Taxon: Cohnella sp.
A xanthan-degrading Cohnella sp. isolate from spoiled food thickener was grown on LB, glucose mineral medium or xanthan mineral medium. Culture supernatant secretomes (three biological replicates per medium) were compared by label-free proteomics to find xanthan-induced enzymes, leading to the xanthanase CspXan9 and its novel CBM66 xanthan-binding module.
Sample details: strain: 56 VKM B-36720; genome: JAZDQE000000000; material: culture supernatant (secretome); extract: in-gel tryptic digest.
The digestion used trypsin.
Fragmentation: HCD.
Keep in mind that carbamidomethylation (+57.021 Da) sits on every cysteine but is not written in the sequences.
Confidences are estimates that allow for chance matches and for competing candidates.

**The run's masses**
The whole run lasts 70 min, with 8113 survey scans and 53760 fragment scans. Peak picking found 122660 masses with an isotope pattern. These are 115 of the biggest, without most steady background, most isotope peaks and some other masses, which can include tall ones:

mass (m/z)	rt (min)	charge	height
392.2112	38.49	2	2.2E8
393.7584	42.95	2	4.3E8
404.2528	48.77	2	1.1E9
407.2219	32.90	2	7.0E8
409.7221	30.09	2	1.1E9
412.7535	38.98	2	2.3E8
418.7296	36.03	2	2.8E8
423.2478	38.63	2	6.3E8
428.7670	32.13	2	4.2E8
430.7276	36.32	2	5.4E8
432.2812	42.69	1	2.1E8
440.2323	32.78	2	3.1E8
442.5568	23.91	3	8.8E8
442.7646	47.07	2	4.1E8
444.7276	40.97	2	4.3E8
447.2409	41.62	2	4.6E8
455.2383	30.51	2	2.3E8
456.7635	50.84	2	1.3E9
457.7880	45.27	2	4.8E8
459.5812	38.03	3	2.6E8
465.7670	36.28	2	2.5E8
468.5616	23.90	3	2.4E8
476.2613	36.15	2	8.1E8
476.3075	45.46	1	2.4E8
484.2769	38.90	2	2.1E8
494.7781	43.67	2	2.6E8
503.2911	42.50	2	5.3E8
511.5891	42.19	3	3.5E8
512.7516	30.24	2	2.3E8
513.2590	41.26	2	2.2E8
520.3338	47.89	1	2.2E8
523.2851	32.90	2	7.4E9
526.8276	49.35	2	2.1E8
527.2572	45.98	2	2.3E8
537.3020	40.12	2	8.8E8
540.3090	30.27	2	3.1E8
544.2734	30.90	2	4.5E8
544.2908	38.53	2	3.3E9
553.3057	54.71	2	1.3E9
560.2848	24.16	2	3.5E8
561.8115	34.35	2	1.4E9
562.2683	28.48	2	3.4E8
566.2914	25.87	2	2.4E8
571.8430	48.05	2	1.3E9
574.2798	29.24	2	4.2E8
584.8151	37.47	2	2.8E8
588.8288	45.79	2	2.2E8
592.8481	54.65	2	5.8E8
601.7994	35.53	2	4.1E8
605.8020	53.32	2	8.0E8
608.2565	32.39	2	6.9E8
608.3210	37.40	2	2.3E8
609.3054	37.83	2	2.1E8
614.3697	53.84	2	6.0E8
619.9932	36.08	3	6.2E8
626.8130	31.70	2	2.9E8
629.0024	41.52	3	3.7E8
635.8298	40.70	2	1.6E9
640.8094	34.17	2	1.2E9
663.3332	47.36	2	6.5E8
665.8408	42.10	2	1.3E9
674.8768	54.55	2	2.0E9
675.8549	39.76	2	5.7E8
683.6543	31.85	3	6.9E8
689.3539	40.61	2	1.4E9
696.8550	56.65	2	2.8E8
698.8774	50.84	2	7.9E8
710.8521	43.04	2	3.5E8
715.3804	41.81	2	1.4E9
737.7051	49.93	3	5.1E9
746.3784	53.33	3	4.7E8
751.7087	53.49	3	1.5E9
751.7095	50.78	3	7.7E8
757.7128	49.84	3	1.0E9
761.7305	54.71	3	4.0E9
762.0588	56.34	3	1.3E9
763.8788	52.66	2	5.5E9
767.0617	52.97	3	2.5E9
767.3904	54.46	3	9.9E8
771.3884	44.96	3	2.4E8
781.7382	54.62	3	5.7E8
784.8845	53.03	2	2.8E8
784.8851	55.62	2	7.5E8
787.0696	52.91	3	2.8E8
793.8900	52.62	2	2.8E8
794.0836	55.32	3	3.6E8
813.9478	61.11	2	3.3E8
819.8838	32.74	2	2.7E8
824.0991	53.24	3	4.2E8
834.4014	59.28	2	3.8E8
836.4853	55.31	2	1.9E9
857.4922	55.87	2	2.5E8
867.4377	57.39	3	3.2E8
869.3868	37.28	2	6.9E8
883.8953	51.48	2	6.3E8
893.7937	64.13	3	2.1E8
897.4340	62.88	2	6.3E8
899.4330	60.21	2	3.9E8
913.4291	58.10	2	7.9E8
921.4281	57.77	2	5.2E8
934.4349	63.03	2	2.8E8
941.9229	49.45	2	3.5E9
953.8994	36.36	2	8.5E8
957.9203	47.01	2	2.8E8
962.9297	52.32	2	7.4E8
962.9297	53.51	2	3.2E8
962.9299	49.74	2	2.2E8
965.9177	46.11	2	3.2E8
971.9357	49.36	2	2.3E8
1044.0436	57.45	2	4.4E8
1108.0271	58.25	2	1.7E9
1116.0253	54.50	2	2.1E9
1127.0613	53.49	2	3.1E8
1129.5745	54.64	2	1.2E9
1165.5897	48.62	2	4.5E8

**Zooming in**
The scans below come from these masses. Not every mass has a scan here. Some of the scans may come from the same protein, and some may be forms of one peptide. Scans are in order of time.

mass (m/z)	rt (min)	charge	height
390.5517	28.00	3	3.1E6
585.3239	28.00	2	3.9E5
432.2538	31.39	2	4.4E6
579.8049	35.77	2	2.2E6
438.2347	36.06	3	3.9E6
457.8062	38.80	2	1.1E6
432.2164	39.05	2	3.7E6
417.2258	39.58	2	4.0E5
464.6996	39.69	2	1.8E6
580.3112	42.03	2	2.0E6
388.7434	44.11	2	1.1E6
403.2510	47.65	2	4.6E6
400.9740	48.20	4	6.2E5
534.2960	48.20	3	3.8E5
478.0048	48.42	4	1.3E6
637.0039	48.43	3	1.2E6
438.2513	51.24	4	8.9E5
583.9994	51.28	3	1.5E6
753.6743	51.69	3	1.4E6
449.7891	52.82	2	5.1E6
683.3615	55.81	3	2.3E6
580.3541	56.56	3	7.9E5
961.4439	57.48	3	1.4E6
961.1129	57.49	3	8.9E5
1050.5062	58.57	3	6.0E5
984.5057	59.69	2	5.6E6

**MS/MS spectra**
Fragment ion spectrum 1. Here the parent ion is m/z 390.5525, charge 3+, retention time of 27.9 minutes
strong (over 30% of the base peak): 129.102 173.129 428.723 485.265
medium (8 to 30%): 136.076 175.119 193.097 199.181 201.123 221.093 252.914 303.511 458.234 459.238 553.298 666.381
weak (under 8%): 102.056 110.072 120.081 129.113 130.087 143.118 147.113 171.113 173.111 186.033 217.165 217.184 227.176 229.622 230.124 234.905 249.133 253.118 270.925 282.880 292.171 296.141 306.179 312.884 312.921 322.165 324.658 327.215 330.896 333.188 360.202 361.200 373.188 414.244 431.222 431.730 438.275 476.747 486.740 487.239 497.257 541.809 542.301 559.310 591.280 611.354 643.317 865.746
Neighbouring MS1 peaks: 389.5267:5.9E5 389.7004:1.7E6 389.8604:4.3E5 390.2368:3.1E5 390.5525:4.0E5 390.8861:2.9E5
Candidate sequences:
* SLIGRPENQR | very likely
From: Large ribosomal subunit protein uL30 (rpmD, A0ABT6T9A9, Cohnella hashimotonis)
Peak annotations: 102.056: Imm-E | 129.113: Imm-R | 143.118: int IG-CO | 171.113: int IG | 173.129: a2 | 175.119: y1 | 199.181: int LI-CO | 201.123: b2 | 227.176: int LI | 322.165: y5++ | 327.215: int IGR | 428.723: y7++ | 476.747: y8-NH3++ | 485.265: y8++ | 541.809: y9++ | 643.317: y5

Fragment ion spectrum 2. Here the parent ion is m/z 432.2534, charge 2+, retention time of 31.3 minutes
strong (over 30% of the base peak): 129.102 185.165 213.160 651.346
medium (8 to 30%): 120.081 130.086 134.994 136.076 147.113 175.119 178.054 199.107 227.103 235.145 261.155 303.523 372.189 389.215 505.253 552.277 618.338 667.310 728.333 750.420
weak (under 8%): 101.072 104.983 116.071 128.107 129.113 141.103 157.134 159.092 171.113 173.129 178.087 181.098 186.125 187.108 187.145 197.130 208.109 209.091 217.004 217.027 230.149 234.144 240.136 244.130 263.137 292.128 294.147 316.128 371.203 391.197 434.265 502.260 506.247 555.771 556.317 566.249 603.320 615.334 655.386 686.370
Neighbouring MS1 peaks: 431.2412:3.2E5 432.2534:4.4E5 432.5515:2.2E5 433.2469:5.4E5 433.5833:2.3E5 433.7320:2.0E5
Candidate sequences:
* LVVYQNK | near certain
From: Formyltetrahydrofolate deformylase (purU, A0ABT6TK66, Cohnella hashimotonis)
Peak annotations: 101.072: Imm-Q | 129.102: y1-H2O | 130.086: y1-NH3 | 136.076: Imm-Y | 147.113: y1 | 185.165: a2 | 213.160: b2 | 235.145: int VY-CO | 244.130: y2-NH3 | 261.155: y2 | 263.137: int VY | 292.128: int YQ | 371.203: y3-H2O | 372.189: y3-NH3 | 389.215: y3 | 391.197: int VYQ | 552.277: y4 | 651.346: y5 | 750.420: y6

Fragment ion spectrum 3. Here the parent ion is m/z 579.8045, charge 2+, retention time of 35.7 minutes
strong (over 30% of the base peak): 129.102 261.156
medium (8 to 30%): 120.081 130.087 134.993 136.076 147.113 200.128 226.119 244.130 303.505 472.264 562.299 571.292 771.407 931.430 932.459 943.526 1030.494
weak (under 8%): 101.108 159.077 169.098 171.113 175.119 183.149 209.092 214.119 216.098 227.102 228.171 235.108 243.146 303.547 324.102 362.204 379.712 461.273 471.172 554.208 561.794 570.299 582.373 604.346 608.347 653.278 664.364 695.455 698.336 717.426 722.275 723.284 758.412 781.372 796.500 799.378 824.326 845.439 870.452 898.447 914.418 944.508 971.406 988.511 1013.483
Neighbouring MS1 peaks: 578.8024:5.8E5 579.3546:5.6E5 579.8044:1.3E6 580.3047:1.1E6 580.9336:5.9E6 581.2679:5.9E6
Candidate sequences:
* KVCYFTVNK | near certain
From: Small ribosomal subunit protein bS18 (rpsR, A0ABT6TTH0, Cohnella hashimotonis)
Peak annotations: 101.108: a1 | 120.081: Imm-F | 129.102: y1-H2O | 130.087: y1-NH3 | 136.076: Imm-Y | 147.113: y1 | 228.171: b2 | 243.146: y2-H2O | 244.130: y2-NH3 | 261.156: y2 | 461.273: y4 | 471.172: int CYF | 571.292: prec-NH3++ | 608.347: y5 | 698.336: b5 | 771.407: y6 | 781.372: b6-H2O | 799.378: b6 | 870.452: a7 | 898.447: b7 | 914.418: y7-NH3 | 931.430: y7 | 1013.483: y8-NH3 | 1030.494: y8

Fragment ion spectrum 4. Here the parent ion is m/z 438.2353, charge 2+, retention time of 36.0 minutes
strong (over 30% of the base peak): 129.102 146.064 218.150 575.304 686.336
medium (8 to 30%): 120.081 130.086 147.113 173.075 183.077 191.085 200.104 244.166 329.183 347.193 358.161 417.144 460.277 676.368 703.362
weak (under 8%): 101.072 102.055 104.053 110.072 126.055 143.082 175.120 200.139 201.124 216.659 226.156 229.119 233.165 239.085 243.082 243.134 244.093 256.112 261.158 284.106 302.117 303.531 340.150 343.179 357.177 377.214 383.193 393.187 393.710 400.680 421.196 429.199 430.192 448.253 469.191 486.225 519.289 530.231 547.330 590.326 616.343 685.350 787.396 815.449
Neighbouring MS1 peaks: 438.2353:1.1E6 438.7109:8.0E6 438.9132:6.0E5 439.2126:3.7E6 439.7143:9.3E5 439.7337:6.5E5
Candidate sequences:
* AQEFGVPK | toss-up
From: Gfo/Idh/MocA family oxidoreductase (KB449_21185, A0ABT6TKY3, Cohnella hashimotonis), if the peptide is right
Peak annotations: 101.072: Imm-Q | 102.055: Imm-E | 120.081: Imm-F | 129.102: y1-H2O | 130.086: y1-NH3 | 147.113: y1 | 183.077: b2-NH3 | 200.104: b2 | 226.156: y2-H2O | 244.166: y2 | 393.710: y7-H2O++ | 547.330: y5 | 676.368: y6 | 787.396: y7-NH3
Probably co-isolated: FKETFAAAATTR, 3+, precursor 438.57. Ions: 175.120: y1 | 377.214: y3 | 448.253: y4 | 519.289: y5 | 590.326: y6

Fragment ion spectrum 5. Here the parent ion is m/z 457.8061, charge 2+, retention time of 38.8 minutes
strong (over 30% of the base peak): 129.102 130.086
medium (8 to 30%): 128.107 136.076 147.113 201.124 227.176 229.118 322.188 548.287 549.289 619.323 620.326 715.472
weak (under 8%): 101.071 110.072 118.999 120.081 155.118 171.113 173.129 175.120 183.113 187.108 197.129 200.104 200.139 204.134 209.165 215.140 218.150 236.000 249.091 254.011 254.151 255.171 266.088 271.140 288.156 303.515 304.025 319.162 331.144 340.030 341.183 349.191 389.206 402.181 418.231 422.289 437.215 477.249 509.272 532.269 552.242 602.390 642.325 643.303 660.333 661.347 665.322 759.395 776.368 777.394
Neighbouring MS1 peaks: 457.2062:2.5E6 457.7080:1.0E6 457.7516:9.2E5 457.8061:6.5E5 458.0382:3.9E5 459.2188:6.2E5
Candidate sequences:
* AKLQITLK | very likely
From: Large ribosomal subunit protein uL30 (rpmD, A0ABT6T9A9, Cohnella hashimotonis)
Peak annotations: 101.071: Imm-Q | 129.102: y1-H2O | 130.086: y1-NH3 | 147.113: y1 | 183.113: b2-NH3 | 200.139: b2 | 422.289: y7++ | 602.390: y5 | 715.472: y6

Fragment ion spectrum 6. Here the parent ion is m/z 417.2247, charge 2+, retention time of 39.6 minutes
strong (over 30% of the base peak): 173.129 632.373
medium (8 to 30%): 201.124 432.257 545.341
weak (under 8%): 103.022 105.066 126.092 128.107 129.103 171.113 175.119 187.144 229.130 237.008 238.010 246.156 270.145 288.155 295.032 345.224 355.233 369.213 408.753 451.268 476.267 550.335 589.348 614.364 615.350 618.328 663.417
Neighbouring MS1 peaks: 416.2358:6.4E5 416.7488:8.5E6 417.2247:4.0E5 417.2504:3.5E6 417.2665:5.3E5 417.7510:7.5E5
Candidate sequences:
* NELMLGR isolated at M+1 | likely
From: Pitrilysin family protein (KB449_14385, A0ABT6TH41, Cohnella hashimotonis), if the peptide is right
Peak annotations: 175.119: y1 | 345.224: y3 | 476.267: y4 | 589.348: y5

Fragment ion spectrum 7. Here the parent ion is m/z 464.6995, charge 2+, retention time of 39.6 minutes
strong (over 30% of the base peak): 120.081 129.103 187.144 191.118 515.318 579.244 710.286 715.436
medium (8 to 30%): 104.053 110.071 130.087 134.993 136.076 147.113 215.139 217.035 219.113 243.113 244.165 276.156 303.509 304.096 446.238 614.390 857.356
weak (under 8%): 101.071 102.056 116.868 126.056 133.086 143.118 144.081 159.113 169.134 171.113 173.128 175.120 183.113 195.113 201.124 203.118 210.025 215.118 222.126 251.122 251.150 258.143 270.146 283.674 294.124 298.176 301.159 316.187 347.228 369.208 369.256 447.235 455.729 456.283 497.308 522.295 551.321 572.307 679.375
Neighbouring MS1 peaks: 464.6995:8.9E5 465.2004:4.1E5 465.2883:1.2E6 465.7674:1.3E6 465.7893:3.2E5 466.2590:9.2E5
Candidate sequences:
* AFMDGMEK | near certain
From: Thioredoxin family protein (KB449_21570, A0ABT6TLE8, Cohnella hashimotonis)
Peak annotations: 102.056: Imm-E | 104.053: Imm-M | 120.081: Imm-F | 129.103: y1-H2O | 130.087: y1-NH3 | 147.113: y1 | 191.118: a2 | 219.113: b2 | 258.143: y2-H2O | 276.156: y2 | 304.096: int MDG | 579.244: y5 | 710.286: y6 | 857.356: y7

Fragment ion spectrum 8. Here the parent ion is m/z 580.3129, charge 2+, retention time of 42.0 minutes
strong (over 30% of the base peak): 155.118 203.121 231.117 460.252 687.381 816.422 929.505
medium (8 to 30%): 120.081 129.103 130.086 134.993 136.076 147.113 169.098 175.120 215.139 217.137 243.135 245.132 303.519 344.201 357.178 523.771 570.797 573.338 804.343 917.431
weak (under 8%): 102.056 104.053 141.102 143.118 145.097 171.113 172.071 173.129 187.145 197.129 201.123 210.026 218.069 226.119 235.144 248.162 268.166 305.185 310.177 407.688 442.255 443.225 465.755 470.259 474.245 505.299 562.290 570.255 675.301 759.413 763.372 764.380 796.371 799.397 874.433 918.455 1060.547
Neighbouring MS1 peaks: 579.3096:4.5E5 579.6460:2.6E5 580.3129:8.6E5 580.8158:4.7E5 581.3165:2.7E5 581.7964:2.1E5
Candidate sequences:
* VMIENIPTSR | near certain
From: Pitrilysin family protein (KB449_14385, A0ABT6TH41, Cohnella hashimotonis)
Peak annotations: 102.056: Imm-E | 104.053: Imm-M | 175.120: y1 | 203.121: a2 | 215.139: int IE-CO | 217.137: int MI-CO | 231.117: b2 | 243.135: int IE | 245.132: int MI | 344.201: b3 | 357.178: int IEN | 443.225: y4-NH3 | 460.252: y4 | 470.259: int IENI | 570.255: b5-NH3 | 573.338: y5 | 687.381: y6 | 799.397: y7-NH3 | 816.422: y7 | 929.505: y8 | 1060.547: y9

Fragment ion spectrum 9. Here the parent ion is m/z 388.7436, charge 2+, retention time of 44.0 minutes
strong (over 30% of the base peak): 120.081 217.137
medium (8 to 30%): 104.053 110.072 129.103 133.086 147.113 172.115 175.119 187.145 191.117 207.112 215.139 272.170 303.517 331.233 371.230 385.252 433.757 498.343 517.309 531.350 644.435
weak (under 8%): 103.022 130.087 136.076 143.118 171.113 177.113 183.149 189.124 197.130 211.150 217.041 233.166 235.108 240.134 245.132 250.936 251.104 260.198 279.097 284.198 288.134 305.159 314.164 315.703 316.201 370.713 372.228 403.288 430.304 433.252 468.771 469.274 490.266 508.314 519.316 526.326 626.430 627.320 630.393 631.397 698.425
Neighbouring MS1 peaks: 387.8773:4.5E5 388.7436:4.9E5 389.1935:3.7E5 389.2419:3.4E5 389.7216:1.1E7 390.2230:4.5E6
Candidate sequences:
* MLTVAIK isolated at M+1 | near certain
From: Small ribosomal subunit protein bS18 (rpsR, A0ABT6TTH0, Cohnella hashimotonis)
Peak annotations: 104.053: Imm-M | 129.103: y1-H2O | 130.087: y1-NH3 | 147.113: y1 | 217.137: a2 | 245.132: b2 | 260.198: y2 | 284.198: int VAI | 331.233: y3 | 430.304: y4 | 531.350: y5 | 626.430: y6-H2O | 644.435: y6

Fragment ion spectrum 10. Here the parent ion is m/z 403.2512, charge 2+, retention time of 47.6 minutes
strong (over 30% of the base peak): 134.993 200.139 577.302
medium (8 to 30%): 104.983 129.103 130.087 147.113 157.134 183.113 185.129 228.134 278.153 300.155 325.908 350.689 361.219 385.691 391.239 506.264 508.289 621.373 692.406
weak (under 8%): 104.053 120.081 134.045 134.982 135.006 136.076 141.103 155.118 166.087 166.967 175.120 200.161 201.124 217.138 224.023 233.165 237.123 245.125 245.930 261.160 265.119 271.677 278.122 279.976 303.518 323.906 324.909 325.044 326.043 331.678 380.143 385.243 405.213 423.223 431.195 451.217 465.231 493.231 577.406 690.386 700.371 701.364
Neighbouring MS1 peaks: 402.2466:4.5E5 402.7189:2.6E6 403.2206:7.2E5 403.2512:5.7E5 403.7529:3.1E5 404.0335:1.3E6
Candidate sequences:
* LAIFVSR | near certain
From: Formyltetrahydrofolate deformylase (purU, A0ABT6TK66, Cohnella hashimotonis)
Peak annotations: 120.081: Imm-F | 157.134: a2 | 175.120: y1 | 185.129: b2 | 245.125: y2-NH3 | 361.219: y3 | 508.289: y4 | 621.373: y5 | 692.406: y6

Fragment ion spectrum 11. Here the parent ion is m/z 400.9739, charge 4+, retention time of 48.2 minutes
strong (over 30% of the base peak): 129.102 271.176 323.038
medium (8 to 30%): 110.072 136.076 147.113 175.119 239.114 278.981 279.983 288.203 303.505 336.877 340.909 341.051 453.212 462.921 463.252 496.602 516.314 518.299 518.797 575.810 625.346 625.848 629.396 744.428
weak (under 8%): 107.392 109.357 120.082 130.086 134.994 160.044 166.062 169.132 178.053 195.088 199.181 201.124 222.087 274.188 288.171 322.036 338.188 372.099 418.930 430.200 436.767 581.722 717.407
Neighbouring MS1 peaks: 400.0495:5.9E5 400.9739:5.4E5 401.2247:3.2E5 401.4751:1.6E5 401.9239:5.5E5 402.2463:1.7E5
Candidate sequences:
* ITHVDYKDLDLLR | near certain
From: Small ribosomal subunit protein bS18 (rpsR, A0ABT6TTH0, Cohnella hashimotonis)
Peak annotations: 110.072: Imm-H | 136.076: Imm-Y | 175.119: y1 | 239.114: int TH | 271.176: y2-NH3 | 288.203: y2 | 436.767: y7++ | 453.212: int THVD | 462.921: y11+++ | 463.252: y11+++ M+1 | 496.602: y12+++ | 516.314: y4 | 518.299: y8++ | 518.797: y8++ M+1 | 575.810: y9++ | 625.346: y10++ | 625.848: y10++ M+1 | 629.396: y5 | 744.428: y6

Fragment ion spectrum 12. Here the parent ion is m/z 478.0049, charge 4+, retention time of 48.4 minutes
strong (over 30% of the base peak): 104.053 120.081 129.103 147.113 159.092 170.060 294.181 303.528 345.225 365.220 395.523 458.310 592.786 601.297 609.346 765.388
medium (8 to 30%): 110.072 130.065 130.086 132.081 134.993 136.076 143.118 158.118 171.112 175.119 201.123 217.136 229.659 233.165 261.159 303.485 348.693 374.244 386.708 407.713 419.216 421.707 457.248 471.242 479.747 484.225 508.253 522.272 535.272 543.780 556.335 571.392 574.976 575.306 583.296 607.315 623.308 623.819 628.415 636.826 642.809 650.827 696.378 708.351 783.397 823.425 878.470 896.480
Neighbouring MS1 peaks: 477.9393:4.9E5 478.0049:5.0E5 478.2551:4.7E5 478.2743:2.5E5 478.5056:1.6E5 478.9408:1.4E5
Candidate sequences:
* WGPRPQHVQDVMIAFK | near certain
From: Thioredoxin family protein (KB449_21570, A0ABT6TLE8, Cohnella hashimotonis)
Peak annotations: 104.053: Imm-M | 110.072: Imm-H | 120.081: Imm-F | 129.103: y1-H2O | 130.086: y1-NH3 | 147.113: y1 | 159.092: Imm-W | 294.181: y2 | 365.220: y3 | 421.707: b7-NH3++ | 471.242: b8-NH3++ | 479.747: b8++ | 535.272: b9-NH3++ | 543.780: b9++ | 574.976: y15+++ | 575.306: y15+++ M+1 | 592.786: b10-NH3++ | 601.297: b10++ | 609.346: y5 | 650.827: b11++ | 823.425: y7

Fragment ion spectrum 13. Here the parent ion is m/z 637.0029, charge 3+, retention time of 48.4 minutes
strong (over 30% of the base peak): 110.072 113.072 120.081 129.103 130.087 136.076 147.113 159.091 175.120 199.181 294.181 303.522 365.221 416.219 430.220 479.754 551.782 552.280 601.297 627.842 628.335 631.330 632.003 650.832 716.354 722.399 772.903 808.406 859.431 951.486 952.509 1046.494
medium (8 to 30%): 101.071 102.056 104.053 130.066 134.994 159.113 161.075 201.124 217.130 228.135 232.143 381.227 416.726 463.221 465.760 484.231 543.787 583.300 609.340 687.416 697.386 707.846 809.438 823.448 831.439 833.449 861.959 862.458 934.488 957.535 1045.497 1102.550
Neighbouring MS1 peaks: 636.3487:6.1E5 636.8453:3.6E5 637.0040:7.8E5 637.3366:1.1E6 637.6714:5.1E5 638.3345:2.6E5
The same neutral mass as scan 12, at another charge and at about the same time. Shared peaks include scan 12's b8++, b9++, b10++, b11++, y1, y2, y3 and y5.
Candidate sequences:
* WGPRPQHVQDVMIAFK | near certain
From: Thioredoxin family protein (KB449_21570, A0ABT6TLE8, Cohnella hashimotonis)
Peak annotations: 101.071: Imm-Q | 104.053: Imm-M | 110.072: Imm-H | 120.081: Imm-F | 129.103: y1-H2O | 130.087: y1-NH3 | 147.113: y1 | 159.091: Imm-W | 228.135: int VQ | 294.181: y2 | 365.221: y3 | 430.220: b7++ | 479.754: b8++ | 543.787: b9++ | 601.297: b10++ | 609.340: y5 | 631.330: prec-NH3+++ | 650.832: b11++ | 707.846: b12-NH3++ | 716.354: b12++ | 772.903: b13++ | 808.406: b14++ | 823.448: y7 | 831.439: a7 | 833.449: y14++ | 859.431: b7 | 861.959: y15++ | 862.458: y15++ M+1 | 951.486: y8

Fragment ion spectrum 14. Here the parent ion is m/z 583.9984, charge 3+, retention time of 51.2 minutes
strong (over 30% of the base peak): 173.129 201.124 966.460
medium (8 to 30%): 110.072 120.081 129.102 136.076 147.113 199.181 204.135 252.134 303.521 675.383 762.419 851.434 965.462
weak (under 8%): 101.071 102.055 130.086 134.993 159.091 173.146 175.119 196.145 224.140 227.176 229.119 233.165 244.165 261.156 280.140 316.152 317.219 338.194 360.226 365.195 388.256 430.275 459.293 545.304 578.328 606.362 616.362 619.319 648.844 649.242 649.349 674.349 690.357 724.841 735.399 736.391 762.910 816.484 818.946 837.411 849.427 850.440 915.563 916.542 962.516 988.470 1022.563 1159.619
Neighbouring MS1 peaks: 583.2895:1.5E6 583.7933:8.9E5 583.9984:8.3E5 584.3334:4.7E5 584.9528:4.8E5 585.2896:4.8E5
Candidate sequences:
* IINIHHSFLPAFVGGK | near certain
From: Formyltetrahydrofolate deformylase (purU, A0ABT6TK66, Cohnella hashimotonis)
Peak annotations: 110.072: Imm-H | 120.081: Imm-F | 129.102: y1-H2O | 130.086: y1-NH3 | 147.113: y1 | 199.181: a2 | 204.135: y2 | 227.176: b2 | 261.156: y3 | 338.194: y7++ | 360.226: y4 | 365.195: int NIH | 578.328: y6 | 648.844: y12++ | 649.349: y12++ M+1 | 675.383: y7 | 762.419: y14++ | 818.946: y15++ | 962.516: b8 | 1022.563: y10 | 1159.619: y11

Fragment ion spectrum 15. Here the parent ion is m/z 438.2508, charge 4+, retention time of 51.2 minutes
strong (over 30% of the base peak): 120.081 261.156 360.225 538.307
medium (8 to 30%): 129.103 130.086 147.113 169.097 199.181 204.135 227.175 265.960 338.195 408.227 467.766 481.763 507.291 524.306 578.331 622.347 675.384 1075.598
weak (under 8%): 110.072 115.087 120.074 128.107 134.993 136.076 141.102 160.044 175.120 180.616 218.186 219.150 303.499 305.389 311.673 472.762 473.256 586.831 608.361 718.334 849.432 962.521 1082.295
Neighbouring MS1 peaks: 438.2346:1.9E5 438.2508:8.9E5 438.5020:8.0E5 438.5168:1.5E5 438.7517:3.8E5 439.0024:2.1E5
Same neutral mass as scan 14, at another charge and at about the same time. Shared peaks include scan 14's b8, y1, y2, y3, y4, y6, y7 and y7++.
Candidate sequences:
* IINIHHSFLPAFVGGK | near certain
From: Formyltetrahydrofolate deformylase (purU, A0ABT6TK66, Cohnella hashimotonis)
Peak annotations: 110.072: Imm-H | 120.081: Imm-F | 129.103: y1-H2O | 130.086: y1-NH3 | 141.102: int PA-CO | 147.113: y1 | 169.097: int PA | 180.616: y4++ | 199.181: a2 | 204.135: y2 | 227.175: b2 | 261.156: y3 | 338.195: y7++ | 360.225: y4 | 408.227: b7++ | 472.762: b8-H2O++ | 473.256: b8-NH3++ | 481.763: b8++ | 507.291: y5 | 538.307: b9++ | 578.331: y6 | 586.831: b10++ | 622.347: b11++ | 675.384: y7 | 962.521: b8 | 1075.598: b9

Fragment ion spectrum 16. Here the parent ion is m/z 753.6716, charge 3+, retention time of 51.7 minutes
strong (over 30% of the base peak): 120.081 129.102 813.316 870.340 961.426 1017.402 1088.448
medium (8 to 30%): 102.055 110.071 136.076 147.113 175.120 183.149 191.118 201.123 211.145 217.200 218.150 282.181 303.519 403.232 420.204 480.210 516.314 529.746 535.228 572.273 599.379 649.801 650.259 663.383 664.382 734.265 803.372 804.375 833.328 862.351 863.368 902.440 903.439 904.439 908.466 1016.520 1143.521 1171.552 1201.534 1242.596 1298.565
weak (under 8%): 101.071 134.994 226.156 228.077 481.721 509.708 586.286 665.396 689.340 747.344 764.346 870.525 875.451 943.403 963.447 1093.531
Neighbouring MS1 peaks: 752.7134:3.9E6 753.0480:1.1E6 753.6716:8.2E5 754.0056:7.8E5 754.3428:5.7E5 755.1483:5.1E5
Candidate sequences:
* KPGGDYEDVPLAFGYDDNMR | near certain
From: Gfo/Idh/MocA family oxidoreductase (KB449_21185, A0ABT6TKY3, Cohnella hashimotonis)
Peak annotations: 102.055: Imm-E | 120.081: Imm-F | 136.076: Imm-Y | 175.120: y1 | 183.149: int PL-CO | 211.145: int PL | 226.156: b2 | 282.181: int PLA | 420.204: y3 | 529.746: b10++ | 535.228: y4 | 586.286: b11++ | 649.801: y11++ | 650.259: y5 | 747.344: b7 | 813.316: y6 | 862.351: b8 | 870.340: y7 | 943.403: b9-H2O | 961.426: b9 | 1017.402: y8 | 1088.448: y9 | 1171.552: b11 | 1201.534: y10 | 1242.596: b12 | 1298.565: y11

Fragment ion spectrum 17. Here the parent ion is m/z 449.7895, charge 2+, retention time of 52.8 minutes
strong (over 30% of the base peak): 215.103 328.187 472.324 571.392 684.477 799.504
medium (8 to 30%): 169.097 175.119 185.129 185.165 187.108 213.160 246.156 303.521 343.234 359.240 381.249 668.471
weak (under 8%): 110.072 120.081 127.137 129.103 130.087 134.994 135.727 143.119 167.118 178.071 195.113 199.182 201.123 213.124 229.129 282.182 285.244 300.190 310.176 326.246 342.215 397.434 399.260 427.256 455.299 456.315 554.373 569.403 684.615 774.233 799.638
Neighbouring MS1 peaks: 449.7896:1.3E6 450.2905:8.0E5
Candidate sequences:
* VDLVILAR | near certain
From: Formyltetrahydrofolate deformylase (purU, A0ABT6TK66, Cohnella hashimotonis)
Peak annotations: 175.119: y1 | 185.129: int LA | 185.165: int LV-CO | 187.108: a2 | 213.160: int LV | 215.103: b2 | 229.129: y2-NH3 | 246.156: y2 | 300.190: a3 | 310.176: b3-H2O | 326.246: int LVI | 328.187: b3 | 342.215: y3-NH3 | 359.240: y3 | 399.260: a4 | 427.256: b4 | 455.299: y4-NH3 | 472.324: y4 | 571.392: y5 | 684.477: y6 | 799.504: y7

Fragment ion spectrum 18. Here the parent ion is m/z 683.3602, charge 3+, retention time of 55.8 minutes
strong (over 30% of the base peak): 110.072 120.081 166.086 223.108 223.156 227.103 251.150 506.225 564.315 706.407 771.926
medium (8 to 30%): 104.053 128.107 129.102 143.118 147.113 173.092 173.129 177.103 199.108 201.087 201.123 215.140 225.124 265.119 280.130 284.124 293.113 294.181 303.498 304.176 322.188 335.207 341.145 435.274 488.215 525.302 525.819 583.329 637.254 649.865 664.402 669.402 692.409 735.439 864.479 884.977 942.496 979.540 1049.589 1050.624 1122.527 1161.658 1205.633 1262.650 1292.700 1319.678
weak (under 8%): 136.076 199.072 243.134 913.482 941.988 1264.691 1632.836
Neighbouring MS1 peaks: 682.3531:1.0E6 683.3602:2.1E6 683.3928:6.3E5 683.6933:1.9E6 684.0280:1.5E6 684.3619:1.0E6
Candidate sequences:
* HIALEPLAERPAIMPEGGF | near certain
From: Gfo/Idh/MocA family oxidoreductase (KB449_21185, A0ABT6TKY3, Cohnella hashimotonis)
Peak annotations: 104.053: Imm-M | 110.072: Imm-H | 120.081: Imm-F | 166.086: y1 | 173.092: int AE-CO | 199.108: int EP-CO | 201.087: int AE | 215.140: int LE-CO | 223.108: y2 | 223.156: a2 | 225.124: int LE-H2O | 227.103: int EP | 243.134: int LE | 251.150: b2 | 280.130: y3 | 284.124: int PEG | 304.176: b3-H2O | 322.188: b3 | 341.145: int PEGG | 435.274: b4 | 488.215: y5-H2O | 506.225: y5 | 564.315: b5 | 649.865: b12++ | 706.407: b13++ | 771.926: b14++ | 884.977: b16++ | 913.482: b17++ | 941.988: b18++ | 942.496: b18++ M+1

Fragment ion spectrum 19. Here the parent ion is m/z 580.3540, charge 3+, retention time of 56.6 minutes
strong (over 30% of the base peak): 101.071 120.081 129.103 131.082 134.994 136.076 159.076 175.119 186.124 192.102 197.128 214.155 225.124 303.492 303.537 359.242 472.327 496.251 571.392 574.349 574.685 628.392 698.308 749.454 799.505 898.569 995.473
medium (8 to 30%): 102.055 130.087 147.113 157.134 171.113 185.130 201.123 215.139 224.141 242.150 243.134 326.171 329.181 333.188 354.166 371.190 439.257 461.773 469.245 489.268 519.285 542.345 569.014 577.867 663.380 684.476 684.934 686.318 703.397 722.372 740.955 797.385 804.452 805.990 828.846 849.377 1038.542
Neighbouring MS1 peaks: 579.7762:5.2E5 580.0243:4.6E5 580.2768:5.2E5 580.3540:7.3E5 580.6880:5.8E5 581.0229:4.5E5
Compared with scan 17, the neutral mass is about 840.48 Da heavier. Recurring here: scan 17's y1, y3, y4, y5, y6 and y7.
Candidate sequences:
* QLELTAGKVDLVILAR | near certain
From: Formyltetrahydrofolate deformylase (purU, A0ABT6TK66, Cohnella hashimotonis)
Peak annotations: 101.071: a1 | 102.055: Imm-E | 157.134: int LA-CO | 175.119: y1 | 185.130: int LA | 186.124: int GK | 197.128: int LT-H2O | 214.155: a2 | 215.139: int LT | 224.141: b2-H2O | 225.124: b2-NH3 | 242.150: b2 | 243.134: int LE | 354.166: b3-NH3 | 359.242: y3 | 371.190: b3 | 461.773: b9-H2O++ | 472.327: y4 | 519.285: b10-H2O++ | 542.345: y10++ | 571.392: y5 | 574.349: prec-H2O+++ | 574.685: prec-NH3+++ | 577.867: y11++ | 628.392: y12++ | 684.476: y6 | 684.934: y13++ | 749.454: y14++ | 799.505: y7 | 805.990: y15++ | 898.569: y8 | 1038.542: b10-NH3

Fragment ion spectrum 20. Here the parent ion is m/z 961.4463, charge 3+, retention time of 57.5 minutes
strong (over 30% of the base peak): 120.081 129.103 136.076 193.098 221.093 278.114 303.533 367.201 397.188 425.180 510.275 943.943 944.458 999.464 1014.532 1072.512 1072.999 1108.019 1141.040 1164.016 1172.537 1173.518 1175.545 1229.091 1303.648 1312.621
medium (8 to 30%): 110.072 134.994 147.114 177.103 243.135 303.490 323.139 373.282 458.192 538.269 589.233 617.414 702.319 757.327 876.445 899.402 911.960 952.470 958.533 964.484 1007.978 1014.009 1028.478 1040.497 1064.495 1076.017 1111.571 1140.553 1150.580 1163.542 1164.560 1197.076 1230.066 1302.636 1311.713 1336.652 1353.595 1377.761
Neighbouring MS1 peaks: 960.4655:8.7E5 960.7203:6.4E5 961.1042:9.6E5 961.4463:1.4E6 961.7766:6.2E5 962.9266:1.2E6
Candidate sequences:
* GYGFIEAEQGGDVFVHFSAIQM[+15.9949]DGYK isolated at M+1 | near certain
From: Cold shock domain-containing protein (KB449_35905, A0ABT6TUZ4, Cohnella hashimotonis)
Peak annotations: 110.072: Imm-H | 120.081: Imm-F | 129.103: y1-H2O | 136.076: Imm-Y | 147.114: y1 | 193.098: a2 | 221.093: b2 | 243.135: int IE | 278.114: b3 | 367.201: y3 | 397.188: a4 | 425.180: b4 | 458.192: int EAEQ | 510.275: a5 | 538.269: b5 | 757.327: y6 | 943.943: y17++ | 964.484: y9-CH4SO | 999.464: y18-NH3++ | 1007.978: y18++ | 1028.478: y9 | 1040.497: y19-CH4SO++ | 1072.512: y19++ | 1076.017: y20-CH4SO++ | 1108.019: y20++ | 1163.542: y21-H2O++ | 1164.016: y21-NH3++ | 1172.537: y21++ | 1175.545: y10 | 1197.076: y22-CH4SO++ | 1229.091: y22++ | 1302.636: y23++ | 1312.621: y11

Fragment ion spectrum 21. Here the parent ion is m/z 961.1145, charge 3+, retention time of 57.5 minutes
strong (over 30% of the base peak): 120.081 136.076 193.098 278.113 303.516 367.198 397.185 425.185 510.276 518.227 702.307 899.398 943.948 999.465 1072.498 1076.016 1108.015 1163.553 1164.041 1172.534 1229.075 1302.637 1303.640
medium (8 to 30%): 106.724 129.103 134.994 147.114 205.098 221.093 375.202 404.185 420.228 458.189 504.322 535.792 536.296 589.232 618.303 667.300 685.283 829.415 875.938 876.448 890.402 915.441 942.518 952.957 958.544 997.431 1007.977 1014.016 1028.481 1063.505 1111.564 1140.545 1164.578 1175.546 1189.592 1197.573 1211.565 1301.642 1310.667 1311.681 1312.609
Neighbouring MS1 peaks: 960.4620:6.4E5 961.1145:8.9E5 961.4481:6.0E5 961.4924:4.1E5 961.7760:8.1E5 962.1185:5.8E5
Candidate sequences:
* GYGFIEAEQGGDVFVHFSAIQM[+15.9949]DGYK | near certain
From: Cold shock domain-containing protein (KB449_35905, A0ABT6TUZ4, Cohnella hashimotonis)
Peak annotations: 120.081: Imm-F | 129.103: y1-H2O | 136.076: Imm-Y | 147.114: y1 | 193.098: a2 | 205.098: int GF | 221.093: b2 | 278.113: b3 | 367.198: y3 | 425.185: b4 | 458.189: int EAEQ | 829.415: y14++ | 915.441: y16++ | 943.948: y17++ | 999.465: y18-NH3++ | 1007.977: y18++ | 1028.481: y9 | 1072.498: y19++ | 1076.016: y20-CH4SO++ | 1108.015: y20++ | 1140.545: y21-CH4SO++ | 1172.534: y21++ | 1175.546: y10 | 1229.075: y22++ | 1312.609: y11

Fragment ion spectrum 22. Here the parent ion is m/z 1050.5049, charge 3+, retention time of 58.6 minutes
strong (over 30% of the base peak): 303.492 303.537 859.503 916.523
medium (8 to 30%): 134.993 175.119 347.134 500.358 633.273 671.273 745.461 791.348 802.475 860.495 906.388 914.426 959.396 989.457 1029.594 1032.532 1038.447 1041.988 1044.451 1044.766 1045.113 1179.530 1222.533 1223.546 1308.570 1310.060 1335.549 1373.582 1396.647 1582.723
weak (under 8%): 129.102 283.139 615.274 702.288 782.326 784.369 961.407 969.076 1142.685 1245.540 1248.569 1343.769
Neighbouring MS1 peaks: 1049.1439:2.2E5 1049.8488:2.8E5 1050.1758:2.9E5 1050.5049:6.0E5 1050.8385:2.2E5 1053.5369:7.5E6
Candidate sequences:
* SSTEEVSADATQEPN[+0.9840]CVEALIGGGGTSVLIR isolated at M+1 | likely
* SSTEEVSADATQEPNCVEALIGGGGTSVLIR isolated at M+2 | long shot
Either deamidation, or the instrument picked a heavier isotope.
From: Outer spore coat protein CotE (KB449_11565, A0ABT6TFI3, Cohnella hashimotonis)
Peak annotations (first sequence): 175.119: y1 | 500.358: y4 | 615.274: b6-H2O | 633.273: b6 | 702.288: b7-H2O | 745.461: y7 | 791.348: b8 | 802.475: y8 | 859.503: y9 | 916.523: y10 | 959.396: b10-H2O | 1029.594: y11 | 1142.685: y12 | 1335.549: b13

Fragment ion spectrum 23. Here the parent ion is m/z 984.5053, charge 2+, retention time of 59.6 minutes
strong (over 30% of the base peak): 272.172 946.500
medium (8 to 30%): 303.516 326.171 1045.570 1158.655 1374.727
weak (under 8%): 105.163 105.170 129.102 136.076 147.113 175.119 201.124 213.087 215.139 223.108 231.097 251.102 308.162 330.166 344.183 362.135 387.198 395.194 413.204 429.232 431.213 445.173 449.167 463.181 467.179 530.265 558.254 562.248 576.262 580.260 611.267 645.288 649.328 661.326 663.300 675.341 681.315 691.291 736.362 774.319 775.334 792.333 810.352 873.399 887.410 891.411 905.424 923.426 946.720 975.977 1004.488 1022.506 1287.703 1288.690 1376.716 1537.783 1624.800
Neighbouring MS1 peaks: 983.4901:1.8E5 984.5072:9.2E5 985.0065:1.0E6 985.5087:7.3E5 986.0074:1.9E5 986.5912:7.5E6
Candidate sequences: no confident match

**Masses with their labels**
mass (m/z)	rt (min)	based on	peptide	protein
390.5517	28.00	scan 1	SLIGRPENQR	rpmD
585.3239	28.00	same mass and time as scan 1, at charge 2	SLIGRPENQR	rpmD
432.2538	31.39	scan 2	LVVYQNK	purU
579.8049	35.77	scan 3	KVCYFTVNK	rpsR
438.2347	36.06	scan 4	AQEFGVPK (uncertain)	Gfo/Idh/MocA family oxidoreductase (A0ABT6TKY3), if the peptide is right
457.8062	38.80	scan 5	AKLQITLK	rpmD
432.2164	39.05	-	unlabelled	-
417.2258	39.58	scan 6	NELMLGR isolated at M+1 (uncertain)	Pitrilysin family protein (A0ABT6TH41), if the peptide is right
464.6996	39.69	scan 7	AFMDGMEK	Thioredoxin family protein (A0ABT6TLE8)
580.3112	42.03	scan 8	VMIENIPTSR	Pitrilysin family protein (A0ABT6TH41)
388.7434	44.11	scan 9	MLTVAIK isolated at M+1	rpsR
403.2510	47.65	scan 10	LAIFVSR	purU
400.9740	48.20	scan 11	ITHVDYKDLDLLR	rpsR
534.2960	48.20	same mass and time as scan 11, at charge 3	ITHVDYKDLDLLR	rpsR
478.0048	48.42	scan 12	WGPRPQHVQDVMIAFK	Thioredoxin family protein (A0ABT6TLE8)
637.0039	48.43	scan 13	WGPRPQHVQDVMIAFK	Thioredoxin family protein (A0ABT6TLE8)
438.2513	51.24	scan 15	IINIHHSFLPAFVGGK	purU
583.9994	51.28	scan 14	IINIHHSFLPAFVGGK	purU
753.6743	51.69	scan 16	KPGGDYEDVPLAFGYDDNMR	Gfo/Idh/MocA family oxidoreductase (A0ABT6TKY3)
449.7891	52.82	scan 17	VDLVILAR	purU
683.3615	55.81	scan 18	HIALEPLAERPAIMPEGGF	Gfo/Idh/MocA family oxidoreductase (A0ABT6TKY3)
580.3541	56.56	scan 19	QLELTAGKVDLVILAR	purU
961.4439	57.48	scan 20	GYGFIEAEQGGDVFVHFSAIQM[+15.9949]DGYK isolated at M+1	Cold shock domain-containing protein (A0ABT6TUZ4)
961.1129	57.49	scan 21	GYGFIEAEQGGDVFVHFSAIQM[+15.9949]DGYK	Cold shock domain-containing protein (A0ABT6TUZ4)
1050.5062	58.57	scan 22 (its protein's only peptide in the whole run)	SSTEEVSADATQEPN[+0.9840]CVEALIGGGGTSVLIR isolated at M+1 (uncertain)	Outer spore coat protein CotE (A0ABT6TFI3) (rests on one peptide)
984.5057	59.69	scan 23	unlabelled	-

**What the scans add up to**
- Scans 1 and 5: 2 peptides of Large ribosomal subunit protein uL30 (rpmD, A0ABT6T9A9, Cohnella hashimotonis). These scans cover residues 2-9 and 11-20 of its 59 residues.
- Scans 2, 10, 14, 15, 17 and 19: 5 peptides of Formyltetrahydrofolate deformylase (purU, A0ABT6TK66, Cohnella hashimotonis). These scans cover residues 107-113, 172-187, 204-219 and 289-295 of its 300 residues.
- Scans 3, 9 and 11: 3 peptides of Small ribosomal subunit protein bS18 (rpsR, A0ABT6TTH0, Cohnella hashimotonis). These scans cover residues 46-67 and 91-97 of its 110 residues.
- Scans 7, 12 and 13: 2 peptides of Thioredoxin family protein (KB449_21570, A0ABT6TLE8, Cohnella hashimotonis). These scans cover residues 17-24 and 126-141 of its 188 residues.
- Scans 16 and 18: 2 peptides of Gfo/Idh/MocA family oxidoreductase (KB449_21185, A0ABT6TKY3, Cohnella hashimotonis). These scans cover residues 282-301 and 344-362 of its 363 residues. Scan 4 may belong here too.